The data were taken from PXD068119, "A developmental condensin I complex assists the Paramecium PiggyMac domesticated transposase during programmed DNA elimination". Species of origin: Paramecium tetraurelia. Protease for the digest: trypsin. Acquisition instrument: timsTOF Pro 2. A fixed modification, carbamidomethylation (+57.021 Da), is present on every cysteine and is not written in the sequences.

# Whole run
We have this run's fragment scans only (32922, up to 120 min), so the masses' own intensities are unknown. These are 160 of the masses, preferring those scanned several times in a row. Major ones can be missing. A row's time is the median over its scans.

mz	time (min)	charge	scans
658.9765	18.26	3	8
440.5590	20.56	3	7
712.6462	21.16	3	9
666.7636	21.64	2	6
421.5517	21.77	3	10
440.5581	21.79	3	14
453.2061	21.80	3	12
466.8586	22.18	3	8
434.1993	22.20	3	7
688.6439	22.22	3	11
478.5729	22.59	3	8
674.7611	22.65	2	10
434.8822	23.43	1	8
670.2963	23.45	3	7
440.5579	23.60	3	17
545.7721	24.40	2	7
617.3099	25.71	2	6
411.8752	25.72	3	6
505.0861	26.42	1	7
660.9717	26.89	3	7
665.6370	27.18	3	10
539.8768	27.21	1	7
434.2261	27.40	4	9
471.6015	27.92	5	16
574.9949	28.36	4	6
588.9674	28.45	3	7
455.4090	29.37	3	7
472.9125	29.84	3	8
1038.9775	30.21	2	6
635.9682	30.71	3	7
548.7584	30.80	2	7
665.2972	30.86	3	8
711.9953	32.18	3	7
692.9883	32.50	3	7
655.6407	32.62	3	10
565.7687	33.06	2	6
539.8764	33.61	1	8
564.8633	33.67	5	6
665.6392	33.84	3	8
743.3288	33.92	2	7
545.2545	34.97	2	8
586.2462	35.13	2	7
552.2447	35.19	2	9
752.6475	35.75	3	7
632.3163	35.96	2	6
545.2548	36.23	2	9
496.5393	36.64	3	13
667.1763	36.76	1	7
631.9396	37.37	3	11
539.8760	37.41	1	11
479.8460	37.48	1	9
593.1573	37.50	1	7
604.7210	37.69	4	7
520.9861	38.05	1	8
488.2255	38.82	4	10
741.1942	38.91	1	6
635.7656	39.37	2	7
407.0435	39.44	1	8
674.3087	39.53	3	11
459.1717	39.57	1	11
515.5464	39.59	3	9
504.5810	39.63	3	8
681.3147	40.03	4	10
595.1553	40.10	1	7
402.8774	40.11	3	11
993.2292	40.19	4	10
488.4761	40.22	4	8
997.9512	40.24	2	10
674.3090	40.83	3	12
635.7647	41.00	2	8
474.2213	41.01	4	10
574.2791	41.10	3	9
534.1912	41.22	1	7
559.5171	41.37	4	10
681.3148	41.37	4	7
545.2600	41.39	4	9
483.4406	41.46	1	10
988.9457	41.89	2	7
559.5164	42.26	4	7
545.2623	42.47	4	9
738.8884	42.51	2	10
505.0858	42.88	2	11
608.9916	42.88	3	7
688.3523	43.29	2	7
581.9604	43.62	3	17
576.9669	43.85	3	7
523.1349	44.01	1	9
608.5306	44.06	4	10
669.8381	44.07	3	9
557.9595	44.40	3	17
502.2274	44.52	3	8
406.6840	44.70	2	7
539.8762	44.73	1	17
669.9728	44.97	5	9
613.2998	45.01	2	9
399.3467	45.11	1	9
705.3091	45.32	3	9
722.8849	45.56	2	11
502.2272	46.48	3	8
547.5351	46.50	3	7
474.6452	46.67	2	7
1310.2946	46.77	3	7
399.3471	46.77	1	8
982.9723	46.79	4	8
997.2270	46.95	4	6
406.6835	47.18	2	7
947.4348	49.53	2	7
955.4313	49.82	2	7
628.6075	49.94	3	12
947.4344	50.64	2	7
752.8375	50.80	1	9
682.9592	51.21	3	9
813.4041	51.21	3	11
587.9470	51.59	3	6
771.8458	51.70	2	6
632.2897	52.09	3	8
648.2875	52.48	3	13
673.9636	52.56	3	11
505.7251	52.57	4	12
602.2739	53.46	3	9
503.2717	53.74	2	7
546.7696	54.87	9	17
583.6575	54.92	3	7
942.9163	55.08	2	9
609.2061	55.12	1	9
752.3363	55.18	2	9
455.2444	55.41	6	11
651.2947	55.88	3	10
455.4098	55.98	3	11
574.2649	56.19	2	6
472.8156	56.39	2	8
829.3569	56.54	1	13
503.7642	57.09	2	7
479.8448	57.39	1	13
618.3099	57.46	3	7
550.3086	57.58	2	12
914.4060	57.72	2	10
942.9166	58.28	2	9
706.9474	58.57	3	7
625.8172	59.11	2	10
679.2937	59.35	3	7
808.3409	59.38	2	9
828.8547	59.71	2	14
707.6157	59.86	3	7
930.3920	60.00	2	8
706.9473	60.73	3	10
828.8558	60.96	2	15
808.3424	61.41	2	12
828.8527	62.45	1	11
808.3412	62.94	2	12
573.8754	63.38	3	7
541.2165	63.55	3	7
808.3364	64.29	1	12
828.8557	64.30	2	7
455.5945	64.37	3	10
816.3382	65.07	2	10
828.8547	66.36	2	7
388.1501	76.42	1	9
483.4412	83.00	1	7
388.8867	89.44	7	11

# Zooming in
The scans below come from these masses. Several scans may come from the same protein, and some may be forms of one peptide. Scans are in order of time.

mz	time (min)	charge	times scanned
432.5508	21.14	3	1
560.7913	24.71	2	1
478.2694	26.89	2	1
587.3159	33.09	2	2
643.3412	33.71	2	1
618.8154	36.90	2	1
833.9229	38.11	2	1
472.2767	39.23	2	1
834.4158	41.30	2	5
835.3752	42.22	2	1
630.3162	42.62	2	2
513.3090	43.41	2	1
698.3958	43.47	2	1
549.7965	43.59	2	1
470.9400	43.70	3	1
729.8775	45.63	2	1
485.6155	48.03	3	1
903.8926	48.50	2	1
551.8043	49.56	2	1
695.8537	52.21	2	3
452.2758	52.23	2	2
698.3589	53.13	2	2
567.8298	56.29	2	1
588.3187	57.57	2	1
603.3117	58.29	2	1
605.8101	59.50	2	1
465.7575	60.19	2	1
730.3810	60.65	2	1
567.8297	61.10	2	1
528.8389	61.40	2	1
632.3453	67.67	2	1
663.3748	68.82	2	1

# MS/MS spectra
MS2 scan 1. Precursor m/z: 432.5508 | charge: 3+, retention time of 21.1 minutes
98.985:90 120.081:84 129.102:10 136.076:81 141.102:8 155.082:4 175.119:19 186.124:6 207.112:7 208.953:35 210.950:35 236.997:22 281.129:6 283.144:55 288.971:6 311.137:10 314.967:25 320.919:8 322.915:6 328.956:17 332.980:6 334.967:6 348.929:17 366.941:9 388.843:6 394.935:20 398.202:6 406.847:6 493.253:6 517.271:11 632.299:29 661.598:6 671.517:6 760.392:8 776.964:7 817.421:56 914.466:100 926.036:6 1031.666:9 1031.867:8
Marked peaks:
mz,ion
120.08,Imm-F
136.08,Imm-Y
155.08,int. PG
175.12,y1
186.12,int. GK
283.14,a2
311.14,b2
398.20,int. PGKD
493.25,y9++
517.27,y4
632.30,y5
760.39,y6
817.42,y7
914.47,y8
Call: FYAPGKDNVER - 99%
From: Chromosome undetermined scaffold_1, whole genome shotgun sequence (GSPATT00000301001, Q6BG04)

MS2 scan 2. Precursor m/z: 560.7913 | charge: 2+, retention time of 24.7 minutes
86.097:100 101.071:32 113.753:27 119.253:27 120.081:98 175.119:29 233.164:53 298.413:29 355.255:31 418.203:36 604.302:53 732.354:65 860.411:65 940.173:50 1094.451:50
Marked peaks:
mz,ion
86.10,Imm-L/I
101.07,Imm-Q
120.08,Imm-F
175.12,y1
233.16,a2
418.20,y3
604.30,b5
732.35,y6
860.41,y7
Call: LFQQSVENR - 99%
From: Uncharacterized protein (GSPATT00019370001, A0DRI6)

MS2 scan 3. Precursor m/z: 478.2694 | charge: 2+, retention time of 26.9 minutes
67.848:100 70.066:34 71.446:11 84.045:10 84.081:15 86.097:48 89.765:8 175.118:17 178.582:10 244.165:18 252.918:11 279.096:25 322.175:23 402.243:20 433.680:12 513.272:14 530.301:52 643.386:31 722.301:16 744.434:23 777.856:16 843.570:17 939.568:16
Marked peaks:
mz,ion
70.07,Imm-P
84.05,Imm-Q-NH3
86.10,Imm-L/I
175.12,y1
402.24,y3
513.27,y4-NH3
530.30,y4
643.39,y5
744.43,y6
Call: NPTLQNLR - 99%
From: Uncharacterized protein (GSPATT00039279001, A0D5H9)

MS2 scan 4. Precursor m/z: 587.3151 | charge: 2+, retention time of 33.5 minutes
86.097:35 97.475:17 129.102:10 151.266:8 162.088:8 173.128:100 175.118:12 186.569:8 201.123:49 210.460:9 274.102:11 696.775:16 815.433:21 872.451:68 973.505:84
Marked peaks:
mz,ion
86.10,Imm-L/I
173.13,a2
175.12,y1
201.12,b2
274.10,int. TGD
815.43,y7
872.45,y8
973.51,y9
Call: SITGDAQVNIR - 90%
From: Activator of Hsp90 ATPase AHSA1-like N-terminal domain-containing protein (GSPATT00005669001, A0BV56)

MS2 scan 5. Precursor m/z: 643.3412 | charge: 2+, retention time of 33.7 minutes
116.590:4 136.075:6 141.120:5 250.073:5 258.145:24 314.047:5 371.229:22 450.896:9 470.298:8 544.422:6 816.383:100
Marked peaks:
mz,ion
258.15,b3
371.23,b4
470.30,b5
816.38,y8
Call: SGLLVPAGDQNSK - 90%
From: 40S ribosomal protein S25 (GSPATT00034952001, A0C3V6)

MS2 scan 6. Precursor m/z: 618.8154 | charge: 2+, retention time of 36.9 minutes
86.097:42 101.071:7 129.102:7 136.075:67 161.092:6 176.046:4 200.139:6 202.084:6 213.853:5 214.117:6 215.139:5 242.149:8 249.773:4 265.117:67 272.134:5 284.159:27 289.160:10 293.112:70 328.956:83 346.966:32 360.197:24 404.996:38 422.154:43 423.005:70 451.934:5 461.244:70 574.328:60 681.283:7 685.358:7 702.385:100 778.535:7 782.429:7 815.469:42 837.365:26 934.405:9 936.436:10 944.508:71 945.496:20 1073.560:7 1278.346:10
Marked peaks:
mz,ion
86.10,Imm-L/I
129.10,y1-H2O
136.08,Imm-Y
265.12,a2
293.11,b2
422.15,b3
685.36,y6-NH3
702.39,y6
815.47,y7
934.41,b8
944.51,y8
1073.56,y9
Call: YEEIVENGRK - 85%
From: AMP-dependent synthetase/ligase domain-containing protein (GSPATT00012964001, A0D362)

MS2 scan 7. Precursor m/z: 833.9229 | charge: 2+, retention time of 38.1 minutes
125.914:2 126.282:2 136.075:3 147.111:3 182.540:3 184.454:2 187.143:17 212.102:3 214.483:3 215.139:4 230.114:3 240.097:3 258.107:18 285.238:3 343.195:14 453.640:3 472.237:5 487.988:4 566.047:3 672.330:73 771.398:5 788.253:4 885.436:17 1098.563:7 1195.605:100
Marked peaks:
mz,ion
147.11,y1
187.14,a2
212.10,int. PN
215.14,b2
230.11,int. QE-CO
240.10,int. QE-H2O
258.11,int. QE
343.20,b3
472.24,b4
672.33,y7
771.40,y8
885.44,y9
1098.56,y11
1195.61,y12
Call: TIQEPNVNVPNGDAAK - 99%
From: Chromosome undetermined scaffold_14, whole genome shotgun sequence (GSPATT00005980001, A0C010)

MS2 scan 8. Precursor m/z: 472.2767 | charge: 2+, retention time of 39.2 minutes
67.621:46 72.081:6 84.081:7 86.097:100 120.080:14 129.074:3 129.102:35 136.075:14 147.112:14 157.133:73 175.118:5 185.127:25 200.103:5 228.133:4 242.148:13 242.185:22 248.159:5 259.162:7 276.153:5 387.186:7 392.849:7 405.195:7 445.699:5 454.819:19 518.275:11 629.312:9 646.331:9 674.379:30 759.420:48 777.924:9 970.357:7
Marked peaks:
mz,ion
84.08,Imm-K-NH3
86.10,Imm-L/I
129.10,y1-H2O
147.11,y1
157.13,a2
185.13,b2
242.15,int. LQ
276.15,y2
387.19,y3-H2O
405.20,y3
518.28,y4
629.31,y5-NH3
646.33,y5
759.42,y6
Call: ALLQIEEK - 99%
From: Uncharacterized protein (GSPATT00039279001, A0D5H9)

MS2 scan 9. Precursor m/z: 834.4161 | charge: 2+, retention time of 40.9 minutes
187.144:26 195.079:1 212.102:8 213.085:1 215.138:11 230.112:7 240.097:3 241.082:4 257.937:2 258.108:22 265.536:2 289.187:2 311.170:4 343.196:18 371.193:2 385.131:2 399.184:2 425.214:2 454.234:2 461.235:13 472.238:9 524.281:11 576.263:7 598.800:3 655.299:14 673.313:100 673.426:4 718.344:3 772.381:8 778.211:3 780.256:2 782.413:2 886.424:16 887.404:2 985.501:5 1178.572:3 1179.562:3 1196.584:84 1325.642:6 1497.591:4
Against scan 7, the neutral mass is about 0.99 Da heavier. The peaks in common include that scan's b2, b3 and b4. Moved by the same mass: scan 7's y7 to 673.31, y8 to 772.38, y9 to 886.42, y12 to 1196.58.
Marked peaks:
mz,ion
187.14,a2
212.10,int. PN
213.09,int. PN[Deamidated]
215.14,b2
230.11,int. QE-CO
240.10,int. QE-H2O
258.11,int. QE
289.19,y3
311.17,int. PNV
343.20,b3
371.19,int. IQE
425.21,int. PNVN
454.23,b4-H2O
461.24,y5
472.24,b4
524.28,int. PNVNV
576.26,y6
598.80,y12++
655.30,y7-H2O
673.31,y7
718.34,y14-H2O++
772.38,y8
782.41,b7
886.42,y9
985.50,y10
1178.57,y12-H2O
1179.56,y12-NH3
1196.58,y12
1325.64,y13
Call: TIQEPNVNVPN[Deamidated]GDAAK - 99%
From: Chromosome undetermined scaffold_14, whole genome shotgun sequence (GSPATT00005980001, A0C010)

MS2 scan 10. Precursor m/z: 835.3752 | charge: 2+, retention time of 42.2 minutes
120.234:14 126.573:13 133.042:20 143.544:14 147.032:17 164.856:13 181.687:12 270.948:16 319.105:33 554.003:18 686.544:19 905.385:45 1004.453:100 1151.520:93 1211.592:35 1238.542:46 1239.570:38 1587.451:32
Marked peaks:
mz,ion
133.04,Imm-C(cam)
319.11,b3
905.39,y7
1004.45,y8
1151.52,y9
Call: TGCLSFVCANQQER - 90%
From: aspartate transaminase (GSPATT00011187001, A0CXN8)

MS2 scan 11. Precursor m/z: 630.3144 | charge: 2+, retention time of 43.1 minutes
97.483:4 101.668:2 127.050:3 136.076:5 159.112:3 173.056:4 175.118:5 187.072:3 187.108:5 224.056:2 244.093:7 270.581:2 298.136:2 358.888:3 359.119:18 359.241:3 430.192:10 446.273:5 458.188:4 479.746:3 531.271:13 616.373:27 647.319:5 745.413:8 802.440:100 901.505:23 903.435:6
Marked peaks:
mz,ion
173.06,b2
175.12,y1
187.07,int. DA
244.09,b3
359.12,b4
359.24,y3
430.19,a5
446.27,y4
458.19,b5
616.37,y6
745.41,y7
802.44,y8
901.51,y9
Call: GDADVGEGISLAR - 99%
From: Profilin (GSPATT00015289001, A0DBH7)

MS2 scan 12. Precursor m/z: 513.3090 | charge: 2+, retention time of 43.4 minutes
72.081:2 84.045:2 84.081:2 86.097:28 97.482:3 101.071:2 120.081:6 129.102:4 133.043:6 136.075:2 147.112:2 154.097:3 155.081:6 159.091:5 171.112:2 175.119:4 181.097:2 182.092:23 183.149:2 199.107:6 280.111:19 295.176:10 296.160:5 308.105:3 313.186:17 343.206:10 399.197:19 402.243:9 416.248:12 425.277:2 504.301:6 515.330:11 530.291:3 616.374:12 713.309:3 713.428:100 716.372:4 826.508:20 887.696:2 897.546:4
Marked peaks:
mz,ion
84.05,Imm-Q-NH3
86.10,Imm-L/I
101.07,a1
171.11,int. PT-CO
175.12,y1
181.10,int. PT-H2O
182.09,b2-H2O
199.11,int. PT
295.18,b3-H2O
296.16,b3-NH3
313.19,b3
402.24,y3
425.28,int. LPTI
504.30,precursor-H2O++
515.33,y4
616.37,y5
713.43,y6
826.51,y7
897.55,y8
Call: QALPTIINR - 99%
From: SP-RING-type domain-containing protein (GSPATT00027474001, A0EIK4)

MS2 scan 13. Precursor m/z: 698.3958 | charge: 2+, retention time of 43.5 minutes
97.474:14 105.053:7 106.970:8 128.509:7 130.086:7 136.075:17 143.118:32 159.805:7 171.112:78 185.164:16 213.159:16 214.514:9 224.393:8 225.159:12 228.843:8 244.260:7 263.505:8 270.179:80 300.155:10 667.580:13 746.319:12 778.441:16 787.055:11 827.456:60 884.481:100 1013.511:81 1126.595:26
Marked peaks:
mz,ion
130.09,y1-NH3
143.12,a2
171.11,b2
185.16,int. VL-CO
213.16,int. VL
270.18,b3
300.16,int. LEG
827.46,y8
884.48,y9
1013.51,y10
1126.60,y11
Call: AVVLEGPGQEAVVK - 90%
From: Enoyl reductase (ER) domain-containing protein (GSPATT00030606001, A0BN51)

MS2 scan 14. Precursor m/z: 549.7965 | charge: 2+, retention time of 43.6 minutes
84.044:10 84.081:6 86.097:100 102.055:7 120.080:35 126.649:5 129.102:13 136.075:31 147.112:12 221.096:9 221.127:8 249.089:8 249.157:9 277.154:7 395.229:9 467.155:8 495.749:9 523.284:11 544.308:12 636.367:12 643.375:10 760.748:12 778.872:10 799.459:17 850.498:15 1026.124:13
Marked peaks:
mz,ion
84.04,Imm-Q-NH3
84.08,Imm-K-NH3
86.10,Imm-L/I
120.08,Imm-F
129.10,y1-H2O
147.11,y1
221.10,a2
249.09,b2
277.15,y2-NH3
395.23,y3
523.28,y4
636.37,y5
850.50,y7
Call: M[Oxidation]TTLIQTFK - 99%
From: Uncharacterized protein (GSPATT00039279001, A0D5H9)

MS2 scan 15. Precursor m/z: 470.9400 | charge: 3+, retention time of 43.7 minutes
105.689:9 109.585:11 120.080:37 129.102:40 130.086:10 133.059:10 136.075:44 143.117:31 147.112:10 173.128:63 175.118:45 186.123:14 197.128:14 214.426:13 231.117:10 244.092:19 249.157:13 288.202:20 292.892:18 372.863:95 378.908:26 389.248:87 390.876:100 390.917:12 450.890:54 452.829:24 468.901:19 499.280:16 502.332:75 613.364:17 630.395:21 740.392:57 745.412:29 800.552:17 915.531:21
Marked peaks:
mz,ion
175.12,y1
186.12,b2
288.20,y2
389.25,y3
499.28,y9-NH3++
502.33,y4
613.36,y5-NH3
630.40,y5
745.41,y6
Call: GKNPVGLDQLTIR - 99%
From: Small nuclear ribonucleoprotein Sm D1 (GSPATT00020272001, A0DU83)

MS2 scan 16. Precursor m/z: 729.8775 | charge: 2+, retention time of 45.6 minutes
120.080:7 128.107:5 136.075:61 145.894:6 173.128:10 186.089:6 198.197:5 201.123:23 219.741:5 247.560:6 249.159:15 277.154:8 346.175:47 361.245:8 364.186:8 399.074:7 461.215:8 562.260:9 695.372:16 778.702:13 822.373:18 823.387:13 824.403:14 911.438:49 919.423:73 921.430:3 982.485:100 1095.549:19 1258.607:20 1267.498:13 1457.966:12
Marked peaks:
mz,ion
136.08,Imm-Y
173.13,a2
201.12,b2
249.16,int. YI-CO
277.15,int. YI
346.18,b3-H2O
361.25,y3
364.19,b3
695.37,y6
824.40,y7
911.44,y8
982.49,y9
1095.55,y10
1258.61,y11
Call: VTYIASEGNYTLK - 99%
From: H(+)-transporting two-sector ATPase (vhaA3, Q4UJ84)

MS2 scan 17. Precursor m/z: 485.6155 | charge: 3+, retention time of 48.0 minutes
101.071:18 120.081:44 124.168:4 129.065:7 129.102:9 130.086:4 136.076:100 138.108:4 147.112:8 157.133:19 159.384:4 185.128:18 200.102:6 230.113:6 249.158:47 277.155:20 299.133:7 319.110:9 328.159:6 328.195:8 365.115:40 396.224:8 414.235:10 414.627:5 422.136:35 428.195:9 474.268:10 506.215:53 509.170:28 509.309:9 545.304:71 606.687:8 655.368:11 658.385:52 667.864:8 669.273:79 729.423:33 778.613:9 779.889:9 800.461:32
Marked peaks:
mz,ion
101.07,Imm-Q
129.10,y1-H2O
130.09,y1-NH3
147.11,y1
157.13,a2
185.13,b2
328.16,int. AQQ
328.20,y3-H2O
396.22,b4-H2O
414.24,b4
474.27,y4
509.31,b5-H2O
545.30,y5
655.37,b6
658.39,y6
729.42,y7
800.46,y8
Call: LATQIQAALAQQAK - 99%
From: Uncharacterized protein (GSPATT00019370001, A0DRI6)

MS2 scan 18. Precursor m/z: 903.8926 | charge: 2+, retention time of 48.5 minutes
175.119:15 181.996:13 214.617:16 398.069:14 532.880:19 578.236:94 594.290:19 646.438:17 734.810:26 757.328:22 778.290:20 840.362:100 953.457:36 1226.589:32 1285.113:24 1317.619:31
Marked peaks:
mz,ion
175.12,y1
578.24,y5
840.36,y7
953.46,y8
1226.59,y10
Call: YSNSECIIYVGCGER - 90%
From: H(+)-transporting two-sector ATPase (vhaA3, Q4UJ84)

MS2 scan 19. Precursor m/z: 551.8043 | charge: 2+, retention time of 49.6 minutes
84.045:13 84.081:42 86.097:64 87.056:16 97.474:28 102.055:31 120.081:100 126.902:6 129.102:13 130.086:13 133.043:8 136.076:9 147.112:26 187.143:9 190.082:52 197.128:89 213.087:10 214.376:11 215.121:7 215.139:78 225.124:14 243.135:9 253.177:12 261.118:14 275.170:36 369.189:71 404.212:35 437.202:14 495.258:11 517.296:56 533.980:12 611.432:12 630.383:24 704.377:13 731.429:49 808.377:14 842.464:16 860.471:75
Marked peaks:
mz,ion
84.05,Imm-E-H2O
84.08,Imm-K-NH3
86.10,Imm-L/I
102.06,a1
129.10,y1-H2O
130.09,y1-NH3
147.11,y1
215.14,a2
225.12,b2-H2O
243.14,b2
275.17,y3
404.21,y4
517.30,y5
630.38,y6
731.43,y7
842.46,y8-H2O
860.47,y8
Call: EIETLLEGAK - 99%
From: K Homology domain-containing protein (GSPATT00009834001, A0CRV2)

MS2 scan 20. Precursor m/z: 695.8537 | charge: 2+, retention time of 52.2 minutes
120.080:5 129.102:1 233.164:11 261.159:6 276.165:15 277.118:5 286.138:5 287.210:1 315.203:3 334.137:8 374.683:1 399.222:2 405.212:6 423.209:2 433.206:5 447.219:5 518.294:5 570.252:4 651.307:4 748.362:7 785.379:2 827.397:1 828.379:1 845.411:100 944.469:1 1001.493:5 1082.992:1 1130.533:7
Marked peaks:
mz,ion
120.08,Imm-F
233.16,a2
261.16,b2
276.17,y2
277.12,int. FE
286.14,int. EGV
334.14,int. FEG
374.68,y6++
423.21,y7++
433.21,int. FEGV
447.22,b4
570.25,int. PPPYD
651.31,y5
748.36,y6
827.40,y7-H2O
828.38,y7-NH3
845.41,y7
944.47,y8
1001.49,y9
1130.53,y10
Call: IFEGVPPPYDTR - 99%
From: a variant or close relative of 60S ribosomal protein L13a (GSPATT00033765001, A0BZE5)

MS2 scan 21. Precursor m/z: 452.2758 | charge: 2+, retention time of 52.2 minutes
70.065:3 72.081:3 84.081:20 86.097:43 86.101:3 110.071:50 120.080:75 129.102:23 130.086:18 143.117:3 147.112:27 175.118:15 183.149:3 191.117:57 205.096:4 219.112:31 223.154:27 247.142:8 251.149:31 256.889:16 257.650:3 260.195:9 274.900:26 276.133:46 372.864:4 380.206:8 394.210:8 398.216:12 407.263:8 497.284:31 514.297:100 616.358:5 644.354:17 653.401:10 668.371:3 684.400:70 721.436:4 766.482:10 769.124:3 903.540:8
Marked peaks:
mz,ion
72.08,Imm-V
84.08,Imm-K-NH3
86.10,Imm-L/I
110.07,Imm-H
120.08,Imm-F
129.10,y1-H2O
130.09,y1-NH3
147.11,y1
223.15,a2
247.14,int. FV
251.15,b2
260.20,y2
380.21,b3-H2O
394.21,int. FVF
398.22,b3
407.26,y3
497.28,b4
616.36,a5
644.35,b5
653.40,y5
766.48,y6
903.54,precursor
Call: HLFVFLK - 99%
From: Chromosome undetermined scaffold_14, whole genome shotgun sequence (GSPATT00005980001, A0C010)

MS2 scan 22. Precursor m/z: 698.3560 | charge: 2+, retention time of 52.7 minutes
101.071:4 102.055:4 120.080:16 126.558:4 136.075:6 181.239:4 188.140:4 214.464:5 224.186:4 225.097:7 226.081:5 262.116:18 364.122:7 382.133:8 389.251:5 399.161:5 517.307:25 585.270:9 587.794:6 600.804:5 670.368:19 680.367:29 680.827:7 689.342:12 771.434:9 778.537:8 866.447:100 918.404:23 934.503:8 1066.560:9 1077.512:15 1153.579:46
Marked peaks:
mz,ion
101.07,a1
136.08,Imm-Y
225.10,b2-H2O
226.08,b2-NH3
389.25,y3
399.16,b4-H2O
517.31,y5
680.37,y6
689.34,precursor-H2O++
866.45,y7
918.40,b8-H2O
1066.56,y9
1153.58,y10
Call: QNSSIWYGATLR - 99%
From: Uncharacterized protein (GSPATT00000747001, A0CJR8)

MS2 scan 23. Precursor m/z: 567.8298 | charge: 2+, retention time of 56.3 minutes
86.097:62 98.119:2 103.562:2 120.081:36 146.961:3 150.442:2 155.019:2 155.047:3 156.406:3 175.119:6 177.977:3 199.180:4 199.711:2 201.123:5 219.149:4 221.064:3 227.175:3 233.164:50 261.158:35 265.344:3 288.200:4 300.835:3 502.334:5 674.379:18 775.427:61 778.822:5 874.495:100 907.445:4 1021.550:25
Marked peaks: -
Call: none found

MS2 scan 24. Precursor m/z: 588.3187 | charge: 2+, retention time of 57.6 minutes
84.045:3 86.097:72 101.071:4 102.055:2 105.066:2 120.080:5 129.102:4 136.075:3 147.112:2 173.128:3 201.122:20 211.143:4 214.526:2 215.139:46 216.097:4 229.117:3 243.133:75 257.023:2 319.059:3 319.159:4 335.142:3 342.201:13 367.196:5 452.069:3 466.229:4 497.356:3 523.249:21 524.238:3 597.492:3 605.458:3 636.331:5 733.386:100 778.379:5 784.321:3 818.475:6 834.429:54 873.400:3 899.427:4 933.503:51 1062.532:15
Marked peaks:
mz,ion
84.05,Imm-E-H2O
86.10,Imm-L/I
102.06,Imm-E
120.08,Imm-F
129.10,y1-H2O
147.11,y1
173.13,int. VT-CO
201.12,int. VT
211.14,int. PL
215.14,a2
229.12,int. EV
243.13,b2
319.16,y3
342.20,b3
367.20,y7++
466.23,y4
523.25,y5
636.33,y6
733.39,y7
834.43,y8
933.50,y9
1062.53,y10
Call: IEVTPLGFGDK - 99%
From: Uncharacterized protein (GSPATT00039279001, A0D5H9)

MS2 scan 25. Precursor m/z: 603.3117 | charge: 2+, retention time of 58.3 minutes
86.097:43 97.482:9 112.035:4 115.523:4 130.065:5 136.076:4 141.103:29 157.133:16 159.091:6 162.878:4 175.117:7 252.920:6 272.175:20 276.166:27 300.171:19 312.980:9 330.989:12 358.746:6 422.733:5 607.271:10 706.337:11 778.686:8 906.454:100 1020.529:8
Marked peaks:
mz,ion
86.10,Imm-L/I
159.09,Imm-W
175.12,y1
272.18,a2
276.17,y2
300.17,b2
607.27,y5
706.34,y6
906.45,y8
Call: LWSLVTDDTR - 99%
From: a variant or close relative of Chromosome undetermined scaffold_26, whole genome shotgun sequence (GSPATT00003984001, A0CSD8)

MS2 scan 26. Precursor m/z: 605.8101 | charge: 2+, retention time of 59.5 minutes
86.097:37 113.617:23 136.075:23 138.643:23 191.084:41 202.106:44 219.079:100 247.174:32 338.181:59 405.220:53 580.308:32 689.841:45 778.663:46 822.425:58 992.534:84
Marked peaks:
mz,ion
86.10,Imm-L/I
136.08,Imm-Y
191.08,a2
219.08,b2
338.18,y2
580.31,y4
822.43,y6
992.53,y8
Call: M[Oxidation]AGLEILEYR - 90%
From: aspartate transaminase (GSPATT00011187001, A0CXN8)

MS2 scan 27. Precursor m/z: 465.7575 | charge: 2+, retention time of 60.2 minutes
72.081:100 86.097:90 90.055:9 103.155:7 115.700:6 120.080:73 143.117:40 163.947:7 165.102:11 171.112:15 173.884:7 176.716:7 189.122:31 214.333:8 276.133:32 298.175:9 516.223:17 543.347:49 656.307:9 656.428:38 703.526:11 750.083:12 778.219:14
Marked peaks:
mz,ion
72.08,Imm-V
86.10,Imm-L/I
90.06,y1
143.12,a2
171.11,b2
189.12,y2
516.22,b6
Call: AVGGACILVA - 90%
From: Chromosome undetermined scaffold_26, whole genome shotgun sequence (GSPATT00003984001, A0CSD8)

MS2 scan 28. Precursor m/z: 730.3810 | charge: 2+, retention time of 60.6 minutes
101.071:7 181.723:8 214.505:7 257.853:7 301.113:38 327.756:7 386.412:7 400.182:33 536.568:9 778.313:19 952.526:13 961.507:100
Marked peaks:
mz,ion
101.07,Imm-Q
301.11,b3
400.18,b4
961.51,y9
Call: DGQVVPGLNFAQSK - 60%
From: Uncharacterized protein (GSPATT00027185001, A0EHR8), if the peptide is right

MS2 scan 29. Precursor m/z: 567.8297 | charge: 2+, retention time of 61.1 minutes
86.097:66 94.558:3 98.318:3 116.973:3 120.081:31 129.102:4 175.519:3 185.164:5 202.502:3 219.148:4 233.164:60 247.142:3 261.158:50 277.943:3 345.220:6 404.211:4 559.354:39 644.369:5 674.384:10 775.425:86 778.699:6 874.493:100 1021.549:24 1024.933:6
Marked peaks: -
Call: unidentified

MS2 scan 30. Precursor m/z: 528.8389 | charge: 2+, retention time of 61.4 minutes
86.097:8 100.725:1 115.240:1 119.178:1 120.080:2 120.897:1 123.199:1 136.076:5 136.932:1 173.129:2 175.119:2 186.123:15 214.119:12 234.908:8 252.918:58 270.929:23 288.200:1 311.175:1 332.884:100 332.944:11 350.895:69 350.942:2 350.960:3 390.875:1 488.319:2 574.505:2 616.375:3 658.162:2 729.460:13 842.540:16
Marked peaks:
mz,ion
86.10,Imm-L/I
175.12,y1
186.12,a2
214.12,b2
288.20,y2
488.32,y4
616.38,y5
729.46,y6
842.54,y7
Call: NVILQSLIR as its M+1 isotope - 90%
From: Dipeptidyl peptidase 3 (GSPATT00021484001, A0DXU3)

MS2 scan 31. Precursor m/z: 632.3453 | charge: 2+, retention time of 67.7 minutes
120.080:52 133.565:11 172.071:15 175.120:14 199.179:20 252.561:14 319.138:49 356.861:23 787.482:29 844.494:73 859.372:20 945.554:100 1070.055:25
Marked peaks:
mz,ion
120.08,Imm-F
172.07,b2
175.12,y1
319.14,b3
787.48,y7
844.49,y8
945.55,y9
Call: NGFTGPAFIALR - 90%
From: Transmembrane protein (GSPATT00009286001, A0CQ71)

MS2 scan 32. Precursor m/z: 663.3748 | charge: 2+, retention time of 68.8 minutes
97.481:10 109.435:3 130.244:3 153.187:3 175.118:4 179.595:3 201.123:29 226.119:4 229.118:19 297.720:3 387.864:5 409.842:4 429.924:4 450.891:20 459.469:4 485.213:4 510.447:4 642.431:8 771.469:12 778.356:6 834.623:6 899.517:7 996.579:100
Marked peaks:
mz,ion
175.12,y1
201.12,a2
226.12,int. PQ
229.12,b2
642.43,y5
771.47,y6
899.52,y7
996.58,y8
Call: DITPQELQILR - 99%
From: Uncharacterized protein (GSPATT00000747001, A0CJR8)

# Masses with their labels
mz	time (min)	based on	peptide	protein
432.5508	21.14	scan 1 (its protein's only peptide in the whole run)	FYAPGKDNVER	Chromosome undetermined scaffold_1, whole genome shotgun sequence (Q6BG04) (rests on one peptide)
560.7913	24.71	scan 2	LFQQSVENR	Uncharacterized protein (A0DRI6)
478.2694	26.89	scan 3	NPTLQNLR	Uncharacterized protein (A0D5H9)
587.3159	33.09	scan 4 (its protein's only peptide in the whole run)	SITGDAQVNIR	Activator of Hsp90 ATPase AHSA1-like N-terminal domain-containing protein (A0BV56) (rests on one peptide)
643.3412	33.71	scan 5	SGLLVPAGDQNSK	40S ribosomal protein S25 (A0C3V6)
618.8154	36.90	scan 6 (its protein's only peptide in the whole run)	YEEIVENGRK	AMP-dependent synthetase/ligase domain-containing protein (A0D362) (rests on one peptide)
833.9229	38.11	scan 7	TIQEPNVNVPNGDAAK	Chromosome undetermined scaffold_14, whole genome shotgun sequence (A0C010)
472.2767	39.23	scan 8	ALLQIEEK	Uncharacterized protein (A0D5H9)
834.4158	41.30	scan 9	TIQEPNVNVPN[Deamidated]GDAAK	Chromosome undetermined scaffold_14, whole genome shotgun sequence (A0C010)
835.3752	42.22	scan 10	TGCLSFVCANQQER	aspartate transaminase (A0CXN8)
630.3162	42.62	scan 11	GDADVGEGISLAR	Profilin (A0DBH7)
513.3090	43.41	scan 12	QALPTIINR	SP-RING-type domain-containing protein (A0EIK4)
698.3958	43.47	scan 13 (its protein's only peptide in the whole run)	AVVLEGPGQEAVVK	Enoyl reductase (ER) domain-containing protein (A0BN51) (rests on one peptide)
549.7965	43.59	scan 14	M[Oxidation]TTLIQTFK	Uncharacterized protein (A0D5H9)
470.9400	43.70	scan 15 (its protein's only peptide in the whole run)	GKNPVGLDQLTIR	Small nuclear ribonucleoprotein Sm D1 (A0DU83) (rests on one peptide)
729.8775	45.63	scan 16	VTYIASEGNYTLK	vhaA3
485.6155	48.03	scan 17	LATQIQAALAQQAK	Uncharacterized protein (A0DRI6)
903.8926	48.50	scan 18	YSNSECIIYVGCGER	vhaA3
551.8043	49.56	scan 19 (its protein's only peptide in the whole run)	EIETLLEGAK	K Homology domain-containing protein (A0CRV2) (rests on one peptide)
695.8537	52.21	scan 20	IFEGVPPPYDTR	a variant or close relative of 60S ribosomal protein L13a (A0BZE5)
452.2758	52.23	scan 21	HLFVFLK	Chromosome undetermined scaffold_14, whole genome shotgun sequence (A0C010)
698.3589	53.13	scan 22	QNSSIWYGATLR	Uncharacterized protein (A0CJR8)
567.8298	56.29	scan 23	unknown	-
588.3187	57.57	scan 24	IEVTPLGFGDK	Uncharacterized protein (A0D5H9)
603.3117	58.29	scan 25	LWSLVTDDTR	a variant or close relative of Chromosome undetermined scaffold_26, whole genome shotgun sequence (A0CSD8)
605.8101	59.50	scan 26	M[Oxidation]AGLEILEYR	aspartate transaminase (A0CXN8)
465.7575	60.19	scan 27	AVGGACILVA	Chromosome undetermined scaffold_26, whole genome shotgun sequence (A0CSD8)
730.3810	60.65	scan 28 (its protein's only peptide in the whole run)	DGQVVPGLNFAQSK (uncertain)	Uncharacterized protein (A0EHR8), if the peptide is right (rests on one peptide)
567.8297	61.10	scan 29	unknown	-
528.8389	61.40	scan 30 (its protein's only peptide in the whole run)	NVILQSLIR as its M+1 isotope	Dipeptidyl peptidase 3 (A0DXU3) (rests on one peptide)
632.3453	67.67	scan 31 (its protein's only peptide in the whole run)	NGFTGPAFIALR	Transmembrane protein (A0CQ71) (rests on one peptide)
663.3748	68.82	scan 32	DITPQELQILR	Uncharacterized protein (A0CJR8)

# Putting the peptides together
- Scans 2 and 17: 2 peptides of Uncharacterized protein (GSPATT00019370001, A0DRI6). These scans cover residues 86-94 and 275-288 of its 345 residues.
- Scans 3, 8, 14 and 24: 4 peptides of Uncharacterized protein (GSPATT00039279001, A0D5H9). These scans cover residues 967-974, 1005-1013, 1046-1053 and 1276-1286 of its 1387 residues.
- Scans 7, 9 and 21: 2 peptides of Chromosome undetermined scaffold_14, whole genome shotgun sequence (GSPATT00005980001, A0C010). These scans cover residues 6-21 and 78-84 of its 116 residues.
- Scans 10 and 26: 2 peptides of aspartate transaminase (GSPATT00011187001, A0CXN8). These scans cover residues 151-160 and 268-281 of its 414 residues.
- Scans 16 and 18: 2 peptides of H(+)-transporting two-sector ATPase (vhaA3, Q4UJ84). These scans cover residues 178-190 and 268-282 of its 618 residues.
- Scans 22 and 32: 2 peptides of Uncharacterized protein (GSPATT00000747001, A0CJR8). These scans cover residues 82-93 and 188-198 of its 341 residues.
- Scans 25 and 27: 2 peptides of Chromosome undetermined scaffold_26, whole genome shotgun sequence (GSPATT00003984001, A0CSD8) or of its close relatives.